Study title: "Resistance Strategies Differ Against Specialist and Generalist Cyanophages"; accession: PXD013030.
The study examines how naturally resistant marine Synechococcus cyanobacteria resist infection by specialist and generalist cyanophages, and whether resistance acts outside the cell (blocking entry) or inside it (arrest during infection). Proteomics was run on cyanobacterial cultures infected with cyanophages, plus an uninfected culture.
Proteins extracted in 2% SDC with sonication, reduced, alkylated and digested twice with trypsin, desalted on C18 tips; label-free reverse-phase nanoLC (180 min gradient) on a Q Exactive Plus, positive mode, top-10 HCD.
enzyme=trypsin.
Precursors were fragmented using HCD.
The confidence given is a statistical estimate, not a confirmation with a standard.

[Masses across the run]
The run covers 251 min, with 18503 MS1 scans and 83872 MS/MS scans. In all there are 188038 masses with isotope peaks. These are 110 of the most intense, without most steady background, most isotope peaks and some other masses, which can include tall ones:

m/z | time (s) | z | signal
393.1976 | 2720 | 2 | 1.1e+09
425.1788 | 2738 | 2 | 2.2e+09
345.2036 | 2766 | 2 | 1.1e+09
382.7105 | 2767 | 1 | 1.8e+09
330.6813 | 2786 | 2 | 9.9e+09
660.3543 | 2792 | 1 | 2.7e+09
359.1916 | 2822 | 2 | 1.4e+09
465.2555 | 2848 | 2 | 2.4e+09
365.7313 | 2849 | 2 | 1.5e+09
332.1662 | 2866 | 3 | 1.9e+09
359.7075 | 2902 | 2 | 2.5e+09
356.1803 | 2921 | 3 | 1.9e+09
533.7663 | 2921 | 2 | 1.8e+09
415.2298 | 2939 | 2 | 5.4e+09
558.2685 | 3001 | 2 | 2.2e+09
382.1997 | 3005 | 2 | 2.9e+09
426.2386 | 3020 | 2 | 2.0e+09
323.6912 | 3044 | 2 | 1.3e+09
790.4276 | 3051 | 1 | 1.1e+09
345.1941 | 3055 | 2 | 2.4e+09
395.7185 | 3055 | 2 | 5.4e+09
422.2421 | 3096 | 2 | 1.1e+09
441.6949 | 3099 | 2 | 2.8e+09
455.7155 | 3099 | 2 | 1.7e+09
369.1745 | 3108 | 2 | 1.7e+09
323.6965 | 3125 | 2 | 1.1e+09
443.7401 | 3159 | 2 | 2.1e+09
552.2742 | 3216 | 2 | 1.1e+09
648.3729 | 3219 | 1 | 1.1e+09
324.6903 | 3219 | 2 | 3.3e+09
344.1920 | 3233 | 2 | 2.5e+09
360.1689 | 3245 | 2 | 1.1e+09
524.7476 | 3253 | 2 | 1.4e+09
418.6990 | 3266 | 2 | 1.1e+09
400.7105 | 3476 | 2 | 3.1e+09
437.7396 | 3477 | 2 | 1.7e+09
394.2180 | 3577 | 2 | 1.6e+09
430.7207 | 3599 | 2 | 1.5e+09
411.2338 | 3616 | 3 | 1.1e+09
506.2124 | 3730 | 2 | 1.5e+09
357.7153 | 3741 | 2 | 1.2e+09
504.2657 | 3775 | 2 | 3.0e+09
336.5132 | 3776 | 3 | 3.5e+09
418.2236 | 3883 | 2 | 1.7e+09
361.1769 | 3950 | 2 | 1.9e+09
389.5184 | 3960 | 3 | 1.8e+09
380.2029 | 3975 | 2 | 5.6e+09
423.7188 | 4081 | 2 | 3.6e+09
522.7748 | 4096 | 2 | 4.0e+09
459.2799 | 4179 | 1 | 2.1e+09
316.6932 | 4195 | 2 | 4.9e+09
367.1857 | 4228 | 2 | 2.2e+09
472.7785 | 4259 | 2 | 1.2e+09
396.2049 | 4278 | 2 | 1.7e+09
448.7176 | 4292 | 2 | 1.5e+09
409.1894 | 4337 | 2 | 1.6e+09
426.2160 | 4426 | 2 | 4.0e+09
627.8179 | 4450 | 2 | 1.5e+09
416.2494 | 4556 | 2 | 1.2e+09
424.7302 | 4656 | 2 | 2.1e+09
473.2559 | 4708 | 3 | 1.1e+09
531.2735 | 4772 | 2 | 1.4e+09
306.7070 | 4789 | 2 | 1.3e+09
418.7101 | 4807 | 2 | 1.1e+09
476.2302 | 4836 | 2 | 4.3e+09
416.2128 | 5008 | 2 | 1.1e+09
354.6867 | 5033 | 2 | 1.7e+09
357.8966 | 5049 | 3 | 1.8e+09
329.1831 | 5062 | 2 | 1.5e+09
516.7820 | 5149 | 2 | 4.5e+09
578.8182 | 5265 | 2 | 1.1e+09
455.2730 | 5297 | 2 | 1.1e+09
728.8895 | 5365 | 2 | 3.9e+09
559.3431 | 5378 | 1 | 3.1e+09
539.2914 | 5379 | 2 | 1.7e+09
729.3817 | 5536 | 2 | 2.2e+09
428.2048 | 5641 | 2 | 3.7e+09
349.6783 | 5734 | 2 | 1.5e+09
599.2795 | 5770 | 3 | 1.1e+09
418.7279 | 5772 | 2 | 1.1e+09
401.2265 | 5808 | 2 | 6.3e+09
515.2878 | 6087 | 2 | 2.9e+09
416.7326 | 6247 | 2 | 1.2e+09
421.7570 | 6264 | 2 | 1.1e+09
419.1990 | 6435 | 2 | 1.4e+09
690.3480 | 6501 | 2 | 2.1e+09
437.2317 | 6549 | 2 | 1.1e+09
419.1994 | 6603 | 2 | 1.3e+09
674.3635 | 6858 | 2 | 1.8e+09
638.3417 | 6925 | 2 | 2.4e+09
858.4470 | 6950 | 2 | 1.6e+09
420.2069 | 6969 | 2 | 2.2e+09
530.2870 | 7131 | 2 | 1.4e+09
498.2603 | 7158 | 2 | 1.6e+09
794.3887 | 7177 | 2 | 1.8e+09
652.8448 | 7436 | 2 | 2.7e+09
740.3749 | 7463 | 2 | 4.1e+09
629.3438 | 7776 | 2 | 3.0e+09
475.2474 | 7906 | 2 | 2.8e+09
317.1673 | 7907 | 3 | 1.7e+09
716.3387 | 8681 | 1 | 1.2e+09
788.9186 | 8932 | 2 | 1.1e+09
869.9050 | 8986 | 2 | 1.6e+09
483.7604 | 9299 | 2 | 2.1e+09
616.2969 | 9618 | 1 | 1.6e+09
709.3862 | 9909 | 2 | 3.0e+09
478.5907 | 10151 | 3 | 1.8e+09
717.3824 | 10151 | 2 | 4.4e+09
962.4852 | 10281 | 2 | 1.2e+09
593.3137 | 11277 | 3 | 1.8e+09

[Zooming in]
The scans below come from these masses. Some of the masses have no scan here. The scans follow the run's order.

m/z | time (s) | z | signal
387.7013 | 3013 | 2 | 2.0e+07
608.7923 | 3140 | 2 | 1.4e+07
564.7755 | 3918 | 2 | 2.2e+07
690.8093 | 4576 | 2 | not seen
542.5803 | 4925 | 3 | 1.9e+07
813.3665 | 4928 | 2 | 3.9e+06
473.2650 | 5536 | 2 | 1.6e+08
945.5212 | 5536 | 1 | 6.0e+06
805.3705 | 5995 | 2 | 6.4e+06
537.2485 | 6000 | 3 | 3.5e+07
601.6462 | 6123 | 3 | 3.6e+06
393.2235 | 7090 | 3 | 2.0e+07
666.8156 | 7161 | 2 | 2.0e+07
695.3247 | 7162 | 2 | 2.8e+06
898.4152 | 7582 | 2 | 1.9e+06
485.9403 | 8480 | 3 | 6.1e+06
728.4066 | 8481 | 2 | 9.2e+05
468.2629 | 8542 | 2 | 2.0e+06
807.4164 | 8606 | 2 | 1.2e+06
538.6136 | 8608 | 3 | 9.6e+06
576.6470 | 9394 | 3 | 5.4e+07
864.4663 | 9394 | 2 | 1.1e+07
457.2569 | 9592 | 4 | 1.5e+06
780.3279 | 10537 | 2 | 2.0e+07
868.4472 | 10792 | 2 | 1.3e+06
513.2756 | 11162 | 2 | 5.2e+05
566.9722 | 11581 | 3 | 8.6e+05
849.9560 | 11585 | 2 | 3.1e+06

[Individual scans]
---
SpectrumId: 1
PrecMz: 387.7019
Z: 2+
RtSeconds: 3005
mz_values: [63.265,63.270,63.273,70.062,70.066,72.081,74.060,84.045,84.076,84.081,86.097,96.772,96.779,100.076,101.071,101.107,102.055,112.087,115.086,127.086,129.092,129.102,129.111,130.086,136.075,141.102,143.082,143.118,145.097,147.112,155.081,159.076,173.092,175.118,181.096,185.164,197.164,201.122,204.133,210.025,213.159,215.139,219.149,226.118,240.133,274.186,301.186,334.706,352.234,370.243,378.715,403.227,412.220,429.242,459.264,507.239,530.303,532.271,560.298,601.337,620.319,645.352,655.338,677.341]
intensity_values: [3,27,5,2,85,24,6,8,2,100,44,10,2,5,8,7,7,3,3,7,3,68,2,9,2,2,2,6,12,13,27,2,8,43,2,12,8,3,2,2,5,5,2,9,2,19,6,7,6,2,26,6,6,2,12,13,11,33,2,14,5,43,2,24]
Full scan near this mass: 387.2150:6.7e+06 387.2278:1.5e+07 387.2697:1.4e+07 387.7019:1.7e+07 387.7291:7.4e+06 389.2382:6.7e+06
Matches:
1. PGLSGSEK	medium, 80%
Peak labels: 70.066 imm(P); 84.045 imm(E-H2O); 84.081 imm(K-NH3); 86.097 imm(L/I); 101.107 imm(K); 102.055 imm(E); 127.086 a2; 129.102 y1-H2O; 130.086 y1-NH3; 147.112 y1; 155.081 b2; 412.220 b5; 507.239 y5; 620.319 y6; 677.341 y7

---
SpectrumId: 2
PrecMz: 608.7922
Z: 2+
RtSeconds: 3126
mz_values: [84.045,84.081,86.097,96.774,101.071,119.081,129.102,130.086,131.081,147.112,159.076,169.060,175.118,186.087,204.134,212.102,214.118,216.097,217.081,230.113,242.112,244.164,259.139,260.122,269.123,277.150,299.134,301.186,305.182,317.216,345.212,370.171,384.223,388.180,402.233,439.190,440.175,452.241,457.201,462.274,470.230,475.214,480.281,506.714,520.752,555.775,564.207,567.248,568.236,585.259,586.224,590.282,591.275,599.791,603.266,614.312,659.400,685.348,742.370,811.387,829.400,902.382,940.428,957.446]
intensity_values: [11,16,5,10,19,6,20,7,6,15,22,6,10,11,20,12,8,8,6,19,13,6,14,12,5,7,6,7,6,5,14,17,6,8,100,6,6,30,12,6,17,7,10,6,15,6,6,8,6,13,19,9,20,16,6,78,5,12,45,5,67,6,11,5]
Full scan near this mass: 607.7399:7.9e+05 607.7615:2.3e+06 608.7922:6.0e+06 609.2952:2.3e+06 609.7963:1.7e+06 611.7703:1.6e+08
Matches: unassigned

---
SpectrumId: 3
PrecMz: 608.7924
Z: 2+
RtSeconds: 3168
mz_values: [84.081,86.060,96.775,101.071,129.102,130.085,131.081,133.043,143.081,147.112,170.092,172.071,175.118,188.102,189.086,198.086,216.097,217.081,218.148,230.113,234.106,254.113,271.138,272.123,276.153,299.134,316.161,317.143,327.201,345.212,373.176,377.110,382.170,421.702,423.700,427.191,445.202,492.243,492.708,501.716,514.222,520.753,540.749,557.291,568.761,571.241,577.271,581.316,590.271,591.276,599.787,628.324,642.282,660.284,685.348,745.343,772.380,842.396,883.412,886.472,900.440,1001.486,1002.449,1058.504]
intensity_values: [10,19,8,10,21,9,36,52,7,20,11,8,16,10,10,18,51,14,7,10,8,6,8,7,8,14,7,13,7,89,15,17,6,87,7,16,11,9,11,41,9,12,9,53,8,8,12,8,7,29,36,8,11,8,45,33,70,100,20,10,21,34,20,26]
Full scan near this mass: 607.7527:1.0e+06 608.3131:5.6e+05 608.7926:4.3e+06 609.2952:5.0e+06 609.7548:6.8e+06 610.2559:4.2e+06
Matches:
1. [Carbamidomethyl]-TGTQSGAPDPTK	medium, 80%
Peak labels: 84.081 imm(K-NH3); 101.071 imm(Q); 129.102 y1-H2O; 130.085 y1-NH3; 131.081 a1; 147.112 y1; 188.102 a2; 198.086 b2-H2O; 216.097 b2; 230.113 TQ internal; 299.134 b3-H2O; 317.143 b3; 327.201 y3-H2O; 345.212 y3; 427.191 b4-H2O; 445.202 b4; 492.243 y10-H2O^2; 514.222 b5-H2O; 520.753 y11-H2O^2; 557.291 y5; 571.241 b6-H2O; 599.787 precursor-H2O^2; 628.324 y6; 642.282 b7-H2O; 685.348 y7; 772.380 y8; 883.412 y9-NH3; 900.440 y9; 1001.486 y10; 1058.504 y11

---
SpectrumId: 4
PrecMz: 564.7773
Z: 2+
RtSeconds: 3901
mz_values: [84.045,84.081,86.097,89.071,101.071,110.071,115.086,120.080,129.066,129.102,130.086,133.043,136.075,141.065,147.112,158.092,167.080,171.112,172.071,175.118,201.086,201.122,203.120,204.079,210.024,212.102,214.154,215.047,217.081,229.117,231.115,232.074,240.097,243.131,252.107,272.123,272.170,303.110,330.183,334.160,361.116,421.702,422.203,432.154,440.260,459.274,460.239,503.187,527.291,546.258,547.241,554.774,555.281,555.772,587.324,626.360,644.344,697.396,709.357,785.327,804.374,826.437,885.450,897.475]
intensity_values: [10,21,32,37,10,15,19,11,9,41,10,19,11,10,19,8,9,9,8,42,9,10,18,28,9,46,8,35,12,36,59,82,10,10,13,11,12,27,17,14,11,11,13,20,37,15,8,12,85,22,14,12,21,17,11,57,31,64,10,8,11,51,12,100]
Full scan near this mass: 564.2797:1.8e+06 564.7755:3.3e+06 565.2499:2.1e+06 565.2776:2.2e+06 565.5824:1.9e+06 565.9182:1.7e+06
Matches:
1. AC[Carbamidomethyl]AEAVSPAPR	high, 99%
Peak labels: 84.045 imm(E-H2O); 133.043 imm(C(cam)); 158.092 y1-NH3; 171.112 AV internal; 175.118 y1; 201.086 AE internal; 204.079 a2; 232.074 b2; 272.123 AEA internal; 272.170 y2; 303.110 b3; 361.116 C[Carbamidomethyl]AE internal; 432.154 b4; 440.260 y4; 503.187 b5; 527.291 y5; 555.772 precursor-H2O^2; 626.360 y6; 697.396 y7; 826.437 y8; 897.475 y9

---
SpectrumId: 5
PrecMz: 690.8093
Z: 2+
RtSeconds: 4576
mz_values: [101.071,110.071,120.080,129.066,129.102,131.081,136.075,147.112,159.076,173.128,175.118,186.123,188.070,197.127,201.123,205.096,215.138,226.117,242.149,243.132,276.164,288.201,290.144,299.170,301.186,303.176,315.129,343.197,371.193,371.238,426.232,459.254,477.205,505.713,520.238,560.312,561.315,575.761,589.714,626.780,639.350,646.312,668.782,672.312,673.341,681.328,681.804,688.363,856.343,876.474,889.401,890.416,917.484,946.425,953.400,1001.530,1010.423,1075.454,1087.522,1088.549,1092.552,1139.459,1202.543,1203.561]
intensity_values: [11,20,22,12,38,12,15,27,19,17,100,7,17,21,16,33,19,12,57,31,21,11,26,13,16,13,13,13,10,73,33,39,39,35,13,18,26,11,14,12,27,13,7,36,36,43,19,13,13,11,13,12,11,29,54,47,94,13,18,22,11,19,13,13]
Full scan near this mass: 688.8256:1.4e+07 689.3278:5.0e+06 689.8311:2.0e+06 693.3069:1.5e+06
Matches:
1. GALEGPSM[Oxidation]M[Dioxidation]PGGTK	fairly high, 90%
Peak labels: 101.071 a2; 129.066 b2; 129.102 y1-H2O; 147.112 y1; 242.149 b3; 343.197 a4; 371.193 b4; 459.254 y5; 477.205 y9^2; 505.713 y10^2; 626.780 y12^2; 681.804 precursor-H2O^2; 856.343 y8; 889.401 y9-CH4SO; 946.425 y10-CH4SO; 953.400 y9; 1010.423 y10; 1139.459 y11

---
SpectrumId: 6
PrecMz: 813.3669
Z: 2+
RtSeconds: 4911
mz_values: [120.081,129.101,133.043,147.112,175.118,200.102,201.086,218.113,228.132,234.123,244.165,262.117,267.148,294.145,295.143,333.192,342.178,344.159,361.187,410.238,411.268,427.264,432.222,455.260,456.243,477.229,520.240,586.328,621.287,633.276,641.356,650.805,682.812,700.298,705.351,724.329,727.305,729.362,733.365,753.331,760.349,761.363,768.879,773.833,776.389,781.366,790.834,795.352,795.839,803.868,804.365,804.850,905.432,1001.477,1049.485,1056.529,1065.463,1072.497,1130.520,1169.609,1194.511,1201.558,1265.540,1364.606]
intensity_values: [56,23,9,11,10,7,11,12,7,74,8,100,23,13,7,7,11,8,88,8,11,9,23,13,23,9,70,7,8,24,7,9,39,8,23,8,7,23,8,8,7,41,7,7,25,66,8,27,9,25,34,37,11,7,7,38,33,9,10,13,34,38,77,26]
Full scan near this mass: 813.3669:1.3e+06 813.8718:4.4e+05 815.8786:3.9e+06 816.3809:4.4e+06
Matches:
1. NFVAEC[Carbamidomethyl]EAGKPEM[Oxidation]K	high, 99%
Peak labels: 120.081 imm(F); 129.101 y1-H2O; 133.043 imm(C(cam)); 147.112 y1; 201.086 AE internal; 234.123 a2; 262.117 b2; 294.145 y2; 333.192 a3; 344.159 b3-NH3; 361.187 b3; 432.222 b4; 456.243 y4-CH4SO; 520.240 y4; 633.276 y11^2; 641.356 y6-CH4SO; 682.812 y12^2; 705.351 y6; 776.389 y7; 781.366 precursor-CH4SO^2; 804.365 precursor-H2O^2; 804.850 precursor-NH3^2; 905.432 y8; 1065.463 y9; 1194.511 y10; 1265.540 y11; 1364.606 y12

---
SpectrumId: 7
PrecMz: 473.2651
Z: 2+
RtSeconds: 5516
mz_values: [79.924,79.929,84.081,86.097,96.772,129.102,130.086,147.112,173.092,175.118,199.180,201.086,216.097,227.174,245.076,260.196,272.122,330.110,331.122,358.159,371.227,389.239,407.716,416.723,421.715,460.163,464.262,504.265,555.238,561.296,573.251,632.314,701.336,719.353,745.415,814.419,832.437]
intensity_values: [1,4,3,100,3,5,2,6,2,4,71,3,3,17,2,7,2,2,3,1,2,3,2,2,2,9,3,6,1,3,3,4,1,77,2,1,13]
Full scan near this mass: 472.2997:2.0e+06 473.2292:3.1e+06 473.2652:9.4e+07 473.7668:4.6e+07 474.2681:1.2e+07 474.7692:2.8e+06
Matches:
1. LLSQDEIK	high, 99%
Peak labels: 84.081 imm(K-NH3); 86.097 imm(L/I); 129.102 y1-H2O; 130.086 y1-NH3; 147.112 y1; 199.180 a2; 216.097 SQ internal; 227.174 b2; 245.076 DE internal; 260.196 y2; 331.122 SQD internal; 358.159 DEI internal; 371.227 y3-H2O; 389.239 y3; 407.716 y7-H2O^2; 416.723 y7^2; 460.163 SQDE internal; 464.262 precursor-H2O^2; 504.265 y4; 701.336 y6-H2O; 719.353 y6; 814.419 y7-H2O; 832.437 y7

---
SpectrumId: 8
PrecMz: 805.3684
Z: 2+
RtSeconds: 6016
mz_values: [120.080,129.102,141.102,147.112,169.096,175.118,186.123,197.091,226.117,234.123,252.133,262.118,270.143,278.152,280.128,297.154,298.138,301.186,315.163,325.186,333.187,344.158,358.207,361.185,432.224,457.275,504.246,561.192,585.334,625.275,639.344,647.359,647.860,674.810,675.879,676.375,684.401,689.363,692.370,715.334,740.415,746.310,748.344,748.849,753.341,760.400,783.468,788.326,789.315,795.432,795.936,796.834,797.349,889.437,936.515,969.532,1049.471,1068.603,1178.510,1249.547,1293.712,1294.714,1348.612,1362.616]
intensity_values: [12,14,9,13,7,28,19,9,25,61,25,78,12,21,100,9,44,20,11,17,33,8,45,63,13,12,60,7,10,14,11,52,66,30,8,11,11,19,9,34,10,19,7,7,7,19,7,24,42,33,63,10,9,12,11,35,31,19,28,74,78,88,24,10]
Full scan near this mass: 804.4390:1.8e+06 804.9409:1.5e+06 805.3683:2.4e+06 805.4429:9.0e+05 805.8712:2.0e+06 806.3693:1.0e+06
Compared with scan 6, this peptide measures about 16.00 Da lighter. Shared peaks include scan 6's b2, b3, b4 and y1. Shifted by that mass: that scan's y2 to 278.152, y4 to 504.246, y6 to 689.363, y7 to 760.400, y8 to 889.437.
Matches:
1. NFVAEC[Carbamidomethyl]EAGKPEMK	high, 99%
Peak labels: 120.080 imm(F); 129.102 y1-H2O; 147.112 y1; 234.123 a2; 262.118 b2; 278.152 y2; 333.187 a3; 344.158 b3-NH3; 361.185 b3; 432.224 b4; 504.246 y4; 625.275 y11^2; 674.810 y12^2; 689.363 y6; 748.344 y13^2; 748.849 y13^2+i; 760.400 y7; 889.437 y8; 1049.471 y9; 1178.510 y10; 1249.547 y11; 1348.612 y12

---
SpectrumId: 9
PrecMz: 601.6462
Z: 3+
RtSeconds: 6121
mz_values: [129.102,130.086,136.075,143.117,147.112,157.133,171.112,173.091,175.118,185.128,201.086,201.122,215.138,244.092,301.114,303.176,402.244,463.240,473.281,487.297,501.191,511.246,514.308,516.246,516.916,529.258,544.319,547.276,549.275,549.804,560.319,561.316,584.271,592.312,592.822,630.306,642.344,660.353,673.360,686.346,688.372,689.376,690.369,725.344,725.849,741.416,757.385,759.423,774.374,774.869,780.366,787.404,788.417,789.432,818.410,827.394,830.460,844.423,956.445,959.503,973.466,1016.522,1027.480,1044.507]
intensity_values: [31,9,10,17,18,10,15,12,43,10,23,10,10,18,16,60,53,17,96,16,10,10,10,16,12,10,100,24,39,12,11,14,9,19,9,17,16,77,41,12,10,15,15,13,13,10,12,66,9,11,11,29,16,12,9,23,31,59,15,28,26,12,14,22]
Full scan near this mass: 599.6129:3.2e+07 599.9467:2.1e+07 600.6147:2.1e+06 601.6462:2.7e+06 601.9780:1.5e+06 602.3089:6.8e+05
Matches:
1. KDTTTIVAEGNEAAVGAR	high, 99%
Peak labels: 143.117 VA-CO internal; 171.112 VA internal; 173.091 b3^2; 175.118 y1; 201.086 AE internal; 215.138 TI internal; 244.092 NE internal; 301.114 EGN internal; 303.176 y3; 402.244 y4; 473.281 y5; 529.258 b5-H2O; 544.319 y6; 630.306 b12^2; 642.344 b6-H2O; 660.353 b6; 673.360 y7; 741.416 b7-H2O; 759.423 b7; 787.404 y8; 827.394 y9-NH3; 830.460 b8; 844.423 y9; 956.445 y10-NH3; 959.503 b9; 973.466 y10; 1016.522 b10; 1027.480 y11-NH3; 1044.507 y11

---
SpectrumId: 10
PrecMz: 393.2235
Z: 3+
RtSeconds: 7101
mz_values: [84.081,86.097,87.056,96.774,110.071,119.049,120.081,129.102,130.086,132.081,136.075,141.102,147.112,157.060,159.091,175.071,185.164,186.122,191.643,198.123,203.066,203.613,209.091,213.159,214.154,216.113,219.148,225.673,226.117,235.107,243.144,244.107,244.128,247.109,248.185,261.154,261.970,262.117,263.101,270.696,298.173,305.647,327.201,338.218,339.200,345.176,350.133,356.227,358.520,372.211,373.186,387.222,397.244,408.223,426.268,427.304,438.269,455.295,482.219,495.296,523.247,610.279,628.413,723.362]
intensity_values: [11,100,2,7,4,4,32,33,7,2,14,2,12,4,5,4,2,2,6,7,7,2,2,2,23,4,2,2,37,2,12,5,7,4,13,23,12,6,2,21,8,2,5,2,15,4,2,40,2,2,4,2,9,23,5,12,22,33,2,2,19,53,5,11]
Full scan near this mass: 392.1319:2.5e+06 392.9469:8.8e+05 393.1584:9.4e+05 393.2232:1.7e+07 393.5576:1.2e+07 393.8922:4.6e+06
Matches:
1. [Carbamidomethyl]-GKLVLSDFNK	low, 45%
2. GK[Carbamidomethyl]LVLSDFNK	very low, 25%
The fragments leave the site open.
Peak labels under the best match: 84.081 imm(K-NH3); 86.097 imm(L/I); 87.056 a1; 120.081 imm(F); 129.102 y1-H2O; 130.086 y1-NH3; 147.112 y1; 175.071 SD-CO internal; 185.164 LV-CO internal; 203.066 SD internal; 213.159 LV internal; 219.148 b4-H2O^2; 226.117 b2-NH3; 235.107 DF-CO internal; 243.144 b2; 244.128 y2-NH3; 261.154 y2; 262.117 FN internal; 263.101 DF internal; 305.647 y5^2; 338.218 b3-H2O; 339.200 b3-NH3; 350.133 SDF internal; 356.227 b3; 387.222 precursor-H2O^3; 408.223 y3; 427.304 a4; 438.269 b4-NH3; 455.295 b4; 523.247 y4; 610.279 y5; 723.362 y6

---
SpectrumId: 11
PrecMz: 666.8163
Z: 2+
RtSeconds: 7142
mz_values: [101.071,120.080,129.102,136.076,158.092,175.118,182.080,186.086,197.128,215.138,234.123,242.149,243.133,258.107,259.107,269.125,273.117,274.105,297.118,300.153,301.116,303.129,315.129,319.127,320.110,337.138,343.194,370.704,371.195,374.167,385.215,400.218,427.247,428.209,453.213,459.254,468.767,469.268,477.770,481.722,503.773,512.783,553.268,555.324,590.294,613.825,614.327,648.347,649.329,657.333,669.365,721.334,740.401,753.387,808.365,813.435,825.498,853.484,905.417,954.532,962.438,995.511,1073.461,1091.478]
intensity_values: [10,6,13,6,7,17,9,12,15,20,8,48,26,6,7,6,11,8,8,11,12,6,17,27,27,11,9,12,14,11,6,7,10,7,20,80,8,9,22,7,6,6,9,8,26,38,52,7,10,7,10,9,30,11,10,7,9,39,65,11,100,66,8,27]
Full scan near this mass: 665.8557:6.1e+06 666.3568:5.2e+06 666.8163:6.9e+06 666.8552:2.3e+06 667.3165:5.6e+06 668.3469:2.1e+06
Relative to scan 5, the neutral mass is about 47.99 Da lighter. Recurring here: scan 5's b3, b4 and y5. Shifted by that mass, divided by the ion's charge: scan 5's y8 to 808.365, y9 to 905.417, y9^2 to 453.213, y10 to 962.438, y10^2 to 481.722.
Matches:
1. GALEGPSMMPGGTK	high, 99%
Peak labels: 101.071 a2; 129.102 y1-H2O; 242.149 b3; 300.153 LEG internal; 343.194 a4; 371.195 b4; 400.218 a5; 428.209 b5; 453.213 y9^2; 459.254 y5; 481.722 y10^2; 590.294 y6; 721.334 y7; 808.365 y8; 905.417 y9; 962.438 y10; 1073.461 y11-H2O; 1091.478 y11

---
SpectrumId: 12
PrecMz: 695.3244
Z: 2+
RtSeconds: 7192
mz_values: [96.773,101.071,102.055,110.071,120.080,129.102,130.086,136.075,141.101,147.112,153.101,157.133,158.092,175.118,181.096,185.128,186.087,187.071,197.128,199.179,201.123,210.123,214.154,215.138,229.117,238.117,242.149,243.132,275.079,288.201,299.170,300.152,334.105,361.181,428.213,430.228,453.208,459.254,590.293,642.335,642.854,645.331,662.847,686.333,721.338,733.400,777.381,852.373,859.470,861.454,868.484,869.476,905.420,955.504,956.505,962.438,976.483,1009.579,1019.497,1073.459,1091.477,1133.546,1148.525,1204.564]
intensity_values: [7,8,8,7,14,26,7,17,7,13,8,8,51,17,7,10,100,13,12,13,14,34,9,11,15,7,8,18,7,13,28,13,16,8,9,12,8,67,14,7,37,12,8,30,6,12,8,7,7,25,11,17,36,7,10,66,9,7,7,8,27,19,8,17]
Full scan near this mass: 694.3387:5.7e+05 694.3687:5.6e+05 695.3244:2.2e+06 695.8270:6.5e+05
Relative to scan 11, the neutral mass is about 57.02 Da heavier. The peaks in common include that scan's y5, y6, y7, y9, y9^2, y10 and y11. Shifted by that mass: scan 11's b3 to 299.170, b4 to 428.213.
Matches:
1. [Carbamidomethyl]-GALEGPSMMPGGTK	medium, 70%
Peak labels: 102.055 imm(E); 129.102 y1-H2O; 130.086 y1-NH3; 147.112 y1; 157.133 AL-CO internal; 158.092 a2; 185.128 AL internal; 186.087 b2; 187.071 EG internal; 215.138 LE-CO internal; 243.132 LE internal; 299.170 b3; 300.152 LEG internal; 428.213 b4; 453.208 y9^2; 459.254 y5; 590.293 y6; 721.338 y7; 905.420 y9; 962.438 y10; 1091.477 y11; 1204.564 y12

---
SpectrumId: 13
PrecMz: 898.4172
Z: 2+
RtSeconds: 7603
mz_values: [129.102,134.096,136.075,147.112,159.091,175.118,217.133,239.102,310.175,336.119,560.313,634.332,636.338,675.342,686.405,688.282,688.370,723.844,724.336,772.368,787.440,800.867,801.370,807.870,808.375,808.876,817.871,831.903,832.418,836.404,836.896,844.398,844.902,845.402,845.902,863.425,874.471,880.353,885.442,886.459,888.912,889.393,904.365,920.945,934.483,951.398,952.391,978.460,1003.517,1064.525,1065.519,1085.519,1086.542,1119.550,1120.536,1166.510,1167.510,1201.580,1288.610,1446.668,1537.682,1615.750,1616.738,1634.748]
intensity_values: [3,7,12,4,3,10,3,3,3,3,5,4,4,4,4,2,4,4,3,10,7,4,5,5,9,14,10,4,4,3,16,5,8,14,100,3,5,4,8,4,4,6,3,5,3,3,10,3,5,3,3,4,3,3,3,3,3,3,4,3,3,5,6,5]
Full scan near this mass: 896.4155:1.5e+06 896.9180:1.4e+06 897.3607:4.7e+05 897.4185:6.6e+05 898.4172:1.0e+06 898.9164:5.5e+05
Matches: no reliable match

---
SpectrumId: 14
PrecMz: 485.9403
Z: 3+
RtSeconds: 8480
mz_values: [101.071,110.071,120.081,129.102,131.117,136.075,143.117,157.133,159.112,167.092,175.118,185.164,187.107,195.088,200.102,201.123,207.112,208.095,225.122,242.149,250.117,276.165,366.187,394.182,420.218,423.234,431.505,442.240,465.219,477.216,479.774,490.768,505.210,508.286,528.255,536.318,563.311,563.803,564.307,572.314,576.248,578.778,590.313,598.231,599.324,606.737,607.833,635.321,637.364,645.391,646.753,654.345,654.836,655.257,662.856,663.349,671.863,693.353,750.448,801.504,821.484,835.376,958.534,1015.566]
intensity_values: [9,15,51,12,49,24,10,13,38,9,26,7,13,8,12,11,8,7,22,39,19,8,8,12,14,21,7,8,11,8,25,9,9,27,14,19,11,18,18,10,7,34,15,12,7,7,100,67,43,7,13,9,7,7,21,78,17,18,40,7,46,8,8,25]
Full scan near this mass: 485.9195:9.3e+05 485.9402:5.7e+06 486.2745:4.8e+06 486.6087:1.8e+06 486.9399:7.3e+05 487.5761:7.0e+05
Matches:
1. LQAQGHALTLFTR	high, 99%
Peak labels: 101.071 imm(Q); 110.071 imm(H); 120.081 imm(F); 167.092 GH-CO internal; 175.118 y1; 195.088 GH internal; 200.102 QA internal; 225.122 b2-NH3; 242.149 b2; 276.165 y2; 394.182 AQGH internal; 423.234 y3; 479.774 y8^2; 508.286 y9^2; 536.318 y4; 563.311 y10-H2O^2; 563.803 y10-NH3^2; 564.307 y10-NH3^2+i; 572.314 y10^2; 599.324 y11-NH3^2; 607.833 y11^2; 635.321 b6; 637.364 y5; 662.856 y12-H2O^2; 663.349 y12-NH3^2; 671.863 y12^2; 750.448 y6; 821.484 y7; 958.534 y8; 1015.566 y9

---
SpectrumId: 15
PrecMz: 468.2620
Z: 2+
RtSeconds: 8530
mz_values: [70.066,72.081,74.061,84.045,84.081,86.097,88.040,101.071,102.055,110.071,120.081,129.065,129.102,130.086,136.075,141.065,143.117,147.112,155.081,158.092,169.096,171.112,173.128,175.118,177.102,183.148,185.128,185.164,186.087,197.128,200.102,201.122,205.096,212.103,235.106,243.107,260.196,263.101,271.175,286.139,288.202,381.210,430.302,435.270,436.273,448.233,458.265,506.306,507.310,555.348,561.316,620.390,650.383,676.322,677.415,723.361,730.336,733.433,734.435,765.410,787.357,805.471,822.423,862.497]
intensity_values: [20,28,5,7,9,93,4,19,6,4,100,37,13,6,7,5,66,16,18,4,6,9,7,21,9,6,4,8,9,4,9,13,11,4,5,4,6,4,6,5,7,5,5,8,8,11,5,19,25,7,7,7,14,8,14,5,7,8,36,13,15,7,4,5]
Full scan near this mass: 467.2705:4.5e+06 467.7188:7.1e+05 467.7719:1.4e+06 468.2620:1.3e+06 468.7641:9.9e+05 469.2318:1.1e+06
Matches:
1. [Carbamidomethyl]-LDGYGLLK	low, 60%
Peak labels: 84.081 imm(K-NH3); 86.097 imm(L/I); 88.040 imm(D); 129.102 y1-H2O; 130.086 y1-NH3; 136.075 imm(Y); 143.117 a1; 147.112 y1; 171.112 b1; 260.196 y2; 286.139 b2; 430.302 y4; 650.383 y6; 676.322 b6; 765.410 y7

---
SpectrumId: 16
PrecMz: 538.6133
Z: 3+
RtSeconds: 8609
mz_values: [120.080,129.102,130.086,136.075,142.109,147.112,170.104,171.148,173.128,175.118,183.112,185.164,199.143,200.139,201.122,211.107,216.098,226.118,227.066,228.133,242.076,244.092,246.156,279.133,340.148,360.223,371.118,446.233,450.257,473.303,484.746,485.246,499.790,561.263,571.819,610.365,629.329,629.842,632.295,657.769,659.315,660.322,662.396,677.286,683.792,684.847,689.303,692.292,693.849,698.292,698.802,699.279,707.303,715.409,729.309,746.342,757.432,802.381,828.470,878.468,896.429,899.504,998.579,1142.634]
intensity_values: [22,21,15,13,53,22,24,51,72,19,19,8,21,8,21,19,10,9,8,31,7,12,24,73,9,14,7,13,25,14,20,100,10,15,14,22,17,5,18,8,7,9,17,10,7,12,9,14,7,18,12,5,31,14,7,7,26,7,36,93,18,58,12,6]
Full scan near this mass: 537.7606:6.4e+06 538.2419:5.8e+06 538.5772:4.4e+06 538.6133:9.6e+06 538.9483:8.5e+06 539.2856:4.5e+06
Matches:
1. LNEDGSVAAFHIGGVK	high, 99%
Peak labels: 120.080 imm(F); 129.102 y1-H2O; 130.086 y1-NH3; 147.112 y1; 200.139 a2; 211.107 b2-NH3; 228.133 b2; 340.148 b3-NH3; 360.223 y4; 450.257 y9^2; 473.303 y5; 499.790 y10^2; 571.819 y12^2; 610.365 y6; 629.329 y13^2; 684.847 y14-H2O^2; 693.849 y14^2; 698.292 b7-NH3; 757.432 y7; 828.470 y8; 899.504 y9; 998.579 y10; 1142.634 y12

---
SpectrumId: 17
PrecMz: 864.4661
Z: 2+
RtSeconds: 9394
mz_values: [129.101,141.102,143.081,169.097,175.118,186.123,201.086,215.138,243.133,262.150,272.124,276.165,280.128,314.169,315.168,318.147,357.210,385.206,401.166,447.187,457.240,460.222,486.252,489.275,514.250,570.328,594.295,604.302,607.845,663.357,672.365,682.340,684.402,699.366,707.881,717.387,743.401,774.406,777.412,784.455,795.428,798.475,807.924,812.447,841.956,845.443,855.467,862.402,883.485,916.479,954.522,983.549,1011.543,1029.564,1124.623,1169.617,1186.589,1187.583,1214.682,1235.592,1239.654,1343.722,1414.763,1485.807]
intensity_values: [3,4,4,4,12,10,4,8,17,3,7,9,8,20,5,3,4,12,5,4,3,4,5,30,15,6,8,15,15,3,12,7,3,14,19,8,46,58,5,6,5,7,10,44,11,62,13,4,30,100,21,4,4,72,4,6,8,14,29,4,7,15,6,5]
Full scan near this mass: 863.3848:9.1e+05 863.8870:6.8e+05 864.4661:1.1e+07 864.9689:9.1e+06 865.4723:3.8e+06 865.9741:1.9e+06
Matches:
1. LEAAEK[Carbamidomethyl]LAAGLDNVTR	fairly high, 90%
Peak labels: 143.081 AA internal; 175.118 y1; 201.086 EA internal; 215.138 a2; 243.133 b2; 272.124 EAA internal; 276.165 y2; 314.169 b3; 357.210 a4; 385.206 b4; 401.166 EAAE internal; 457.240 AAEK[Carbamidomethyl] internal; 486.252 a5; 489.275 y4; 514.250 b5; 604.302 y5; 607.845 y11^2; 663.357 y12-H2O^2; 672.365 y12^2; 682.340 b6-NH3; 699.366 b6; 707.881 y13^2; 717.387 y6; 743.401 y14^2; 774.406 y7; 777.412 b15^2; 784.455 a7; 795.428 b7-NH3; 807.924 y15^2; 812.447 b7; 845.443 y8; 855.467 precursor-H2O^2; 883.485 b8; 916.479 y9; 954.522 b9; 983.549 a10; 1011.543 b10; 1029.564 y10; 1124.623 b11; 1214.682 y11; 1239.654 b12; 1343.722 y12; 1414.763 y13; 1485.807 y14

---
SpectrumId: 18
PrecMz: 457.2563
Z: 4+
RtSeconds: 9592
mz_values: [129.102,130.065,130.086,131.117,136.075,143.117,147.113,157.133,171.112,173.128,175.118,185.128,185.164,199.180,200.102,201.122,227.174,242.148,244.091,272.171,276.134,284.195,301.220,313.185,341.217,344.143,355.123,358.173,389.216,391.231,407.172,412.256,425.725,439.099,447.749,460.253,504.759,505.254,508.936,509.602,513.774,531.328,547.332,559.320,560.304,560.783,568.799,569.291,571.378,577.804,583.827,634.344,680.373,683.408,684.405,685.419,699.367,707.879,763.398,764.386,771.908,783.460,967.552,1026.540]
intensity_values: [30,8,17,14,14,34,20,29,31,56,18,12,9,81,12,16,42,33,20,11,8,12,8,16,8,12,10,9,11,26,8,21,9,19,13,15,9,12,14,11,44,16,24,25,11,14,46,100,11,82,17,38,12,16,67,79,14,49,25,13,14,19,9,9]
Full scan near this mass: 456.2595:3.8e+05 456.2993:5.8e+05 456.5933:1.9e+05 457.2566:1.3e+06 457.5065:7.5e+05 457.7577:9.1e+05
Matches:
1. VALQFLQDQVHRPFK	high, 99%
Peak labels: 129.102 y1-H2O; 130.086 y1-NH3; 143.117 a2; 147.113 y1; 157.133 AL-CO internal; 171.112 b2; 185.128 AL internal; 242.148 LQ internal; 244.091 QD internal; 276.134 QF internal; 284.195 b3; 313.185 ALQ internal; 389.216 LQF internal; 391.231 y3; 412.256 b4; 447.749 y7-NH3^2; 460.253 ALQF internal; 513.774 y8^2; 531.328 a5; 547.332 y4; 559.320 b5; 568.799 y9-H2O^2; 569.291 y9-NH3^2; 577.804 y9^2; 634.344 y10^2; 699.367 y11-NH3^2; 707.879 y11^2; 763.398 y12-NH3^2; 771.908 y12^2; 783.460 y6; 1026.540 y8

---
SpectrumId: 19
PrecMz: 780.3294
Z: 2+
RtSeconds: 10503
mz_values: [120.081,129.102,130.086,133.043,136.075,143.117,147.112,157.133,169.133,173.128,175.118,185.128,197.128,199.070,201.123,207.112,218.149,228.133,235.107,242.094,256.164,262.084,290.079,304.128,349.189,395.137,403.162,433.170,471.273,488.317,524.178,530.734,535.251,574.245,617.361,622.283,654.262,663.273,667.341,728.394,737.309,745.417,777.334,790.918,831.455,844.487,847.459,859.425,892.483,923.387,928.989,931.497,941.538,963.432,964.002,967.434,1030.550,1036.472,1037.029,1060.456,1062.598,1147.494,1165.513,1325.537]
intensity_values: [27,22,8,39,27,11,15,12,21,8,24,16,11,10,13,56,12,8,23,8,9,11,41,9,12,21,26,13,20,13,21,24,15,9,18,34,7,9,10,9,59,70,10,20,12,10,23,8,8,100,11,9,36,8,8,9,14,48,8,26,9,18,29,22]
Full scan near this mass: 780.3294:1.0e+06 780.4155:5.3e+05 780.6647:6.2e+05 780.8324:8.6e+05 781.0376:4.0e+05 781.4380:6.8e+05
Matches:
1. SFC[Carbamidomethyl]ELWDSGEMAK	high, 99%
Peak labels: 120.081 imm(F); 129.102 y1-H2O; 130.086 y1-NH3; 133.043 imm(C(cam)); 147.112 y1; 201.123 y2-NH3; 207.112 a2; 218.149 y2; 235.107 b2; 262.084 C[Carbamidomethyl]E-CO internal; 290.079 C[Carbamidomethyl]E internal; 349.189 y3; 395.137 b3; 403.162 C[Carbamidomethyl]EL internal; 524.178 b4; 535.251 y5; 622.283 y6; 663.273 y11^2; 737.309 y7; 923.387 y8; 1036.472 y9; 1147.494 y10-H2O; 1165.513 y10; 1325.537 y11

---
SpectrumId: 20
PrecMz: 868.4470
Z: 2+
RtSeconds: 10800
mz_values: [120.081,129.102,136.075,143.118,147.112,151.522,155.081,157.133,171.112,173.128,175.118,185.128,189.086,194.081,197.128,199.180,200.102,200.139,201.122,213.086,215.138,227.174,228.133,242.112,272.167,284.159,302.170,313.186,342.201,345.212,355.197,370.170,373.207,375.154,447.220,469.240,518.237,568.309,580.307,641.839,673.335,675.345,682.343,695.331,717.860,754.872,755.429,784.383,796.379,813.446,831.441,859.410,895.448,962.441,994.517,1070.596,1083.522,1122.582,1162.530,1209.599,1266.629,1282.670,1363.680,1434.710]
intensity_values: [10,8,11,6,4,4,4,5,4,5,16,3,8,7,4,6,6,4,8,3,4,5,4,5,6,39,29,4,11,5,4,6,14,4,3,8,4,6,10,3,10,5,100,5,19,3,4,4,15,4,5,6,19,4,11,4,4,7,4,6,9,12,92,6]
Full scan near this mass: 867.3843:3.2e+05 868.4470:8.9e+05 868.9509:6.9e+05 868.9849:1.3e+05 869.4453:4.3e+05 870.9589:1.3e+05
Matches: not identified

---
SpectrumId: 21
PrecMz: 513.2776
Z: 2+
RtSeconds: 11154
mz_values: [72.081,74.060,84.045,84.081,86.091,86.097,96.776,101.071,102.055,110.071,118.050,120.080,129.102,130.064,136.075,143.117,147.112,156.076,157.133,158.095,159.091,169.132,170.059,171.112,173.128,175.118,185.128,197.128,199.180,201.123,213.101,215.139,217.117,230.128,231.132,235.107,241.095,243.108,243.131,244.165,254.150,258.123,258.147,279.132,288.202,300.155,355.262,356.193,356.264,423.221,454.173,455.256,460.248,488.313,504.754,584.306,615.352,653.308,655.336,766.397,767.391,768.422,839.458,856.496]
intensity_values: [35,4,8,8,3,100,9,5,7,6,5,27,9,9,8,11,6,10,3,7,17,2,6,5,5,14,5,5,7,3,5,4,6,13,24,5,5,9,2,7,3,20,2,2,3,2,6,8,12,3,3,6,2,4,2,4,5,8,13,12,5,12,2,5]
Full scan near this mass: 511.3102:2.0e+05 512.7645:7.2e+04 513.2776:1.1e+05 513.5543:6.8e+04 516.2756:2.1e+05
Matches:
1. WAIAEVLSH	fairly high, 90%
Peak labels: 72.081 imm(V); 84.045 imm(E-H2O); 86.097 imm(L/I); 102.055 imm(E); 110.071 imm(H); 156.076 y1; 157.133 AI-CO internal; 159.091 imm(W); 173.128 LS-CO internal; 185.128 AI internal; 201.123 LS internal; 230.128 a2; 243.108 y2; 258.123 b2; 300.155 AEV internal; 356.193 y3; 455.256 y4; 504.754 precursor-NH3^2; 584.306 y5; 655.336 y6; 768.422 y7; 839.458 y8

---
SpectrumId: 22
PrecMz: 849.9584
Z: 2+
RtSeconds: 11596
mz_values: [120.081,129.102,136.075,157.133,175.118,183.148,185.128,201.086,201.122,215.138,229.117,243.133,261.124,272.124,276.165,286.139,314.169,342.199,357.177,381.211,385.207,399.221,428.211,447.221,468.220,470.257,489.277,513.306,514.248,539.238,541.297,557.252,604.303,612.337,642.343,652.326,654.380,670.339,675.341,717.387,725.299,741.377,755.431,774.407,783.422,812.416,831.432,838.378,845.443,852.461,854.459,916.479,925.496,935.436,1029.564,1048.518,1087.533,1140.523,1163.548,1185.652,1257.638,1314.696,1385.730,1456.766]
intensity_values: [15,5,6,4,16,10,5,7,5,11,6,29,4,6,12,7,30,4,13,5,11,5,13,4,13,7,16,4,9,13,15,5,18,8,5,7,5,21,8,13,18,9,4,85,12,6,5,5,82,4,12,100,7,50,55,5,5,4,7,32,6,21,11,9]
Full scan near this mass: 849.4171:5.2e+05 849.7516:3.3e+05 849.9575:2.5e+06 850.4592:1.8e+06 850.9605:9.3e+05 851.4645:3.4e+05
Compared with scan 17, this peptide measures about 29.02 Da lighter. The peaks in common include that scan's y2, y4, y5, y6, y7, y8, y9 and y10. Moved by the same mass: scan 17's b6 to 670.339, b7 to 783.422, b8 to 854.459, b9 to 925.496, y11 to 1185.652.
Matches:
1. LEAAEK[Formyl]LAAGLDNVTR	fairly high, 90%
Peak labels: 157.133 LA-CO internal; 175.118 y1; 185.128 LA internal; 201.086 EA internal; 201.122 VT internal; 215.138 a2; 229.117 LD internal; 243.133 b2; 272.124 EAA internal; 276.165 y2; 286.139 EK[Formyl] internal; 314.169 b3; 357.177 AEK[Formyl] internal; 381.211 EK[Formyl]L-H2O internal; 385.207 b4; 399.221 EK[Formyl]L internal; 428.211 AAEK[Formyl] internal; 470.257 AEK[Formyl]L internal; 489.277 y4; 514.248 b5; 604.303 y5; 642.343 a6; 652.326 b6-H2O; 670.339 b6; 717.387 y6; 755.431 a7; 774.407 y7; 783.422 b7; 845.443 y8; 854.459 b8; 916.479 y9; 925.496 b9; 1029.564 y10; 1185.652 y11; 1314.696 y12; 1385.730 y13; 1456.766 y14

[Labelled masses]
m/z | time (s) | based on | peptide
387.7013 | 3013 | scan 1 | PGLSGSEK (uncertain)
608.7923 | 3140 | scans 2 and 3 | [Carbamidomethyl]-TGTQSGAPDPTK (uncertain)
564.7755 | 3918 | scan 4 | AC[Carbamidomethyl]AEAVSPAPR
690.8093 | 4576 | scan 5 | GALEGPSM[Oxidation]M[Dioxidation]PGGTK
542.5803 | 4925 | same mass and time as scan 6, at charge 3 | NFVAEC[Carbamidomethyl]EAGKPEM[Oxidation]K
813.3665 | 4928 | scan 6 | NFVAEC[Carbamidomethyl]EAGKPEM[Oxidation]K
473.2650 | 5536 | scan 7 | LLSQDEIK
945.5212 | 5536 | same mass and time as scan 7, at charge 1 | LLSQDEIK
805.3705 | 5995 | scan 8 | NFVAEC[Carbamidomethyl]EAGKPEMK
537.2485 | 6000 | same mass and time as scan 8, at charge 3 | NFVAEC[Carbamidomethyl]EAGKPEMK
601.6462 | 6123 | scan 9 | KDTTTIVAEGNEAAVGAR
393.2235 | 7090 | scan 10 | [Carbamidomethyl]-GKLVLSDFNK (only a guess)
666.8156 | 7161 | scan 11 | GALEGPSMMPGGTK
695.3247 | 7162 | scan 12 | [Carbamidomethyl]-GALEGPSMMPGGTK (uncertain)
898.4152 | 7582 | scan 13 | unknown
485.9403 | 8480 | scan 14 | LQAQGHALTLFTR
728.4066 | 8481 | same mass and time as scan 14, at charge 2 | LQAQGHALTLFTR
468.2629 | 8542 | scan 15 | [Carbamidomethyl]-LDGYGLLK (uncertain)
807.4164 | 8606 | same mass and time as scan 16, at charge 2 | LNEDGSVAAFHIGGVK
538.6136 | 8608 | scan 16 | LNEDGSVAAFHIGGVK
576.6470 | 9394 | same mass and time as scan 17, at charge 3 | LEAAEK[Carbamidomethyl]LAAGLDNVTR
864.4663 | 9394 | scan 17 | LEAAEK[Carbamidomethyl]LAAGLDNVTR
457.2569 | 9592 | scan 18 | VALQFLQDQVHRPFK
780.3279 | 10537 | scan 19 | SFC[Carbamidomethyl]ELWDSGEMAK
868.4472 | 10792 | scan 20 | unknown
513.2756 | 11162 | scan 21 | WAIAEVLSH
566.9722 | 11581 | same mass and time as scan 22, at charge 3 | LEAAEK[Formyl]LAAGLDNVTR
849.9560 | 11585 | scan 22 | LEAAEK[Formyl]LAAGLDNVTR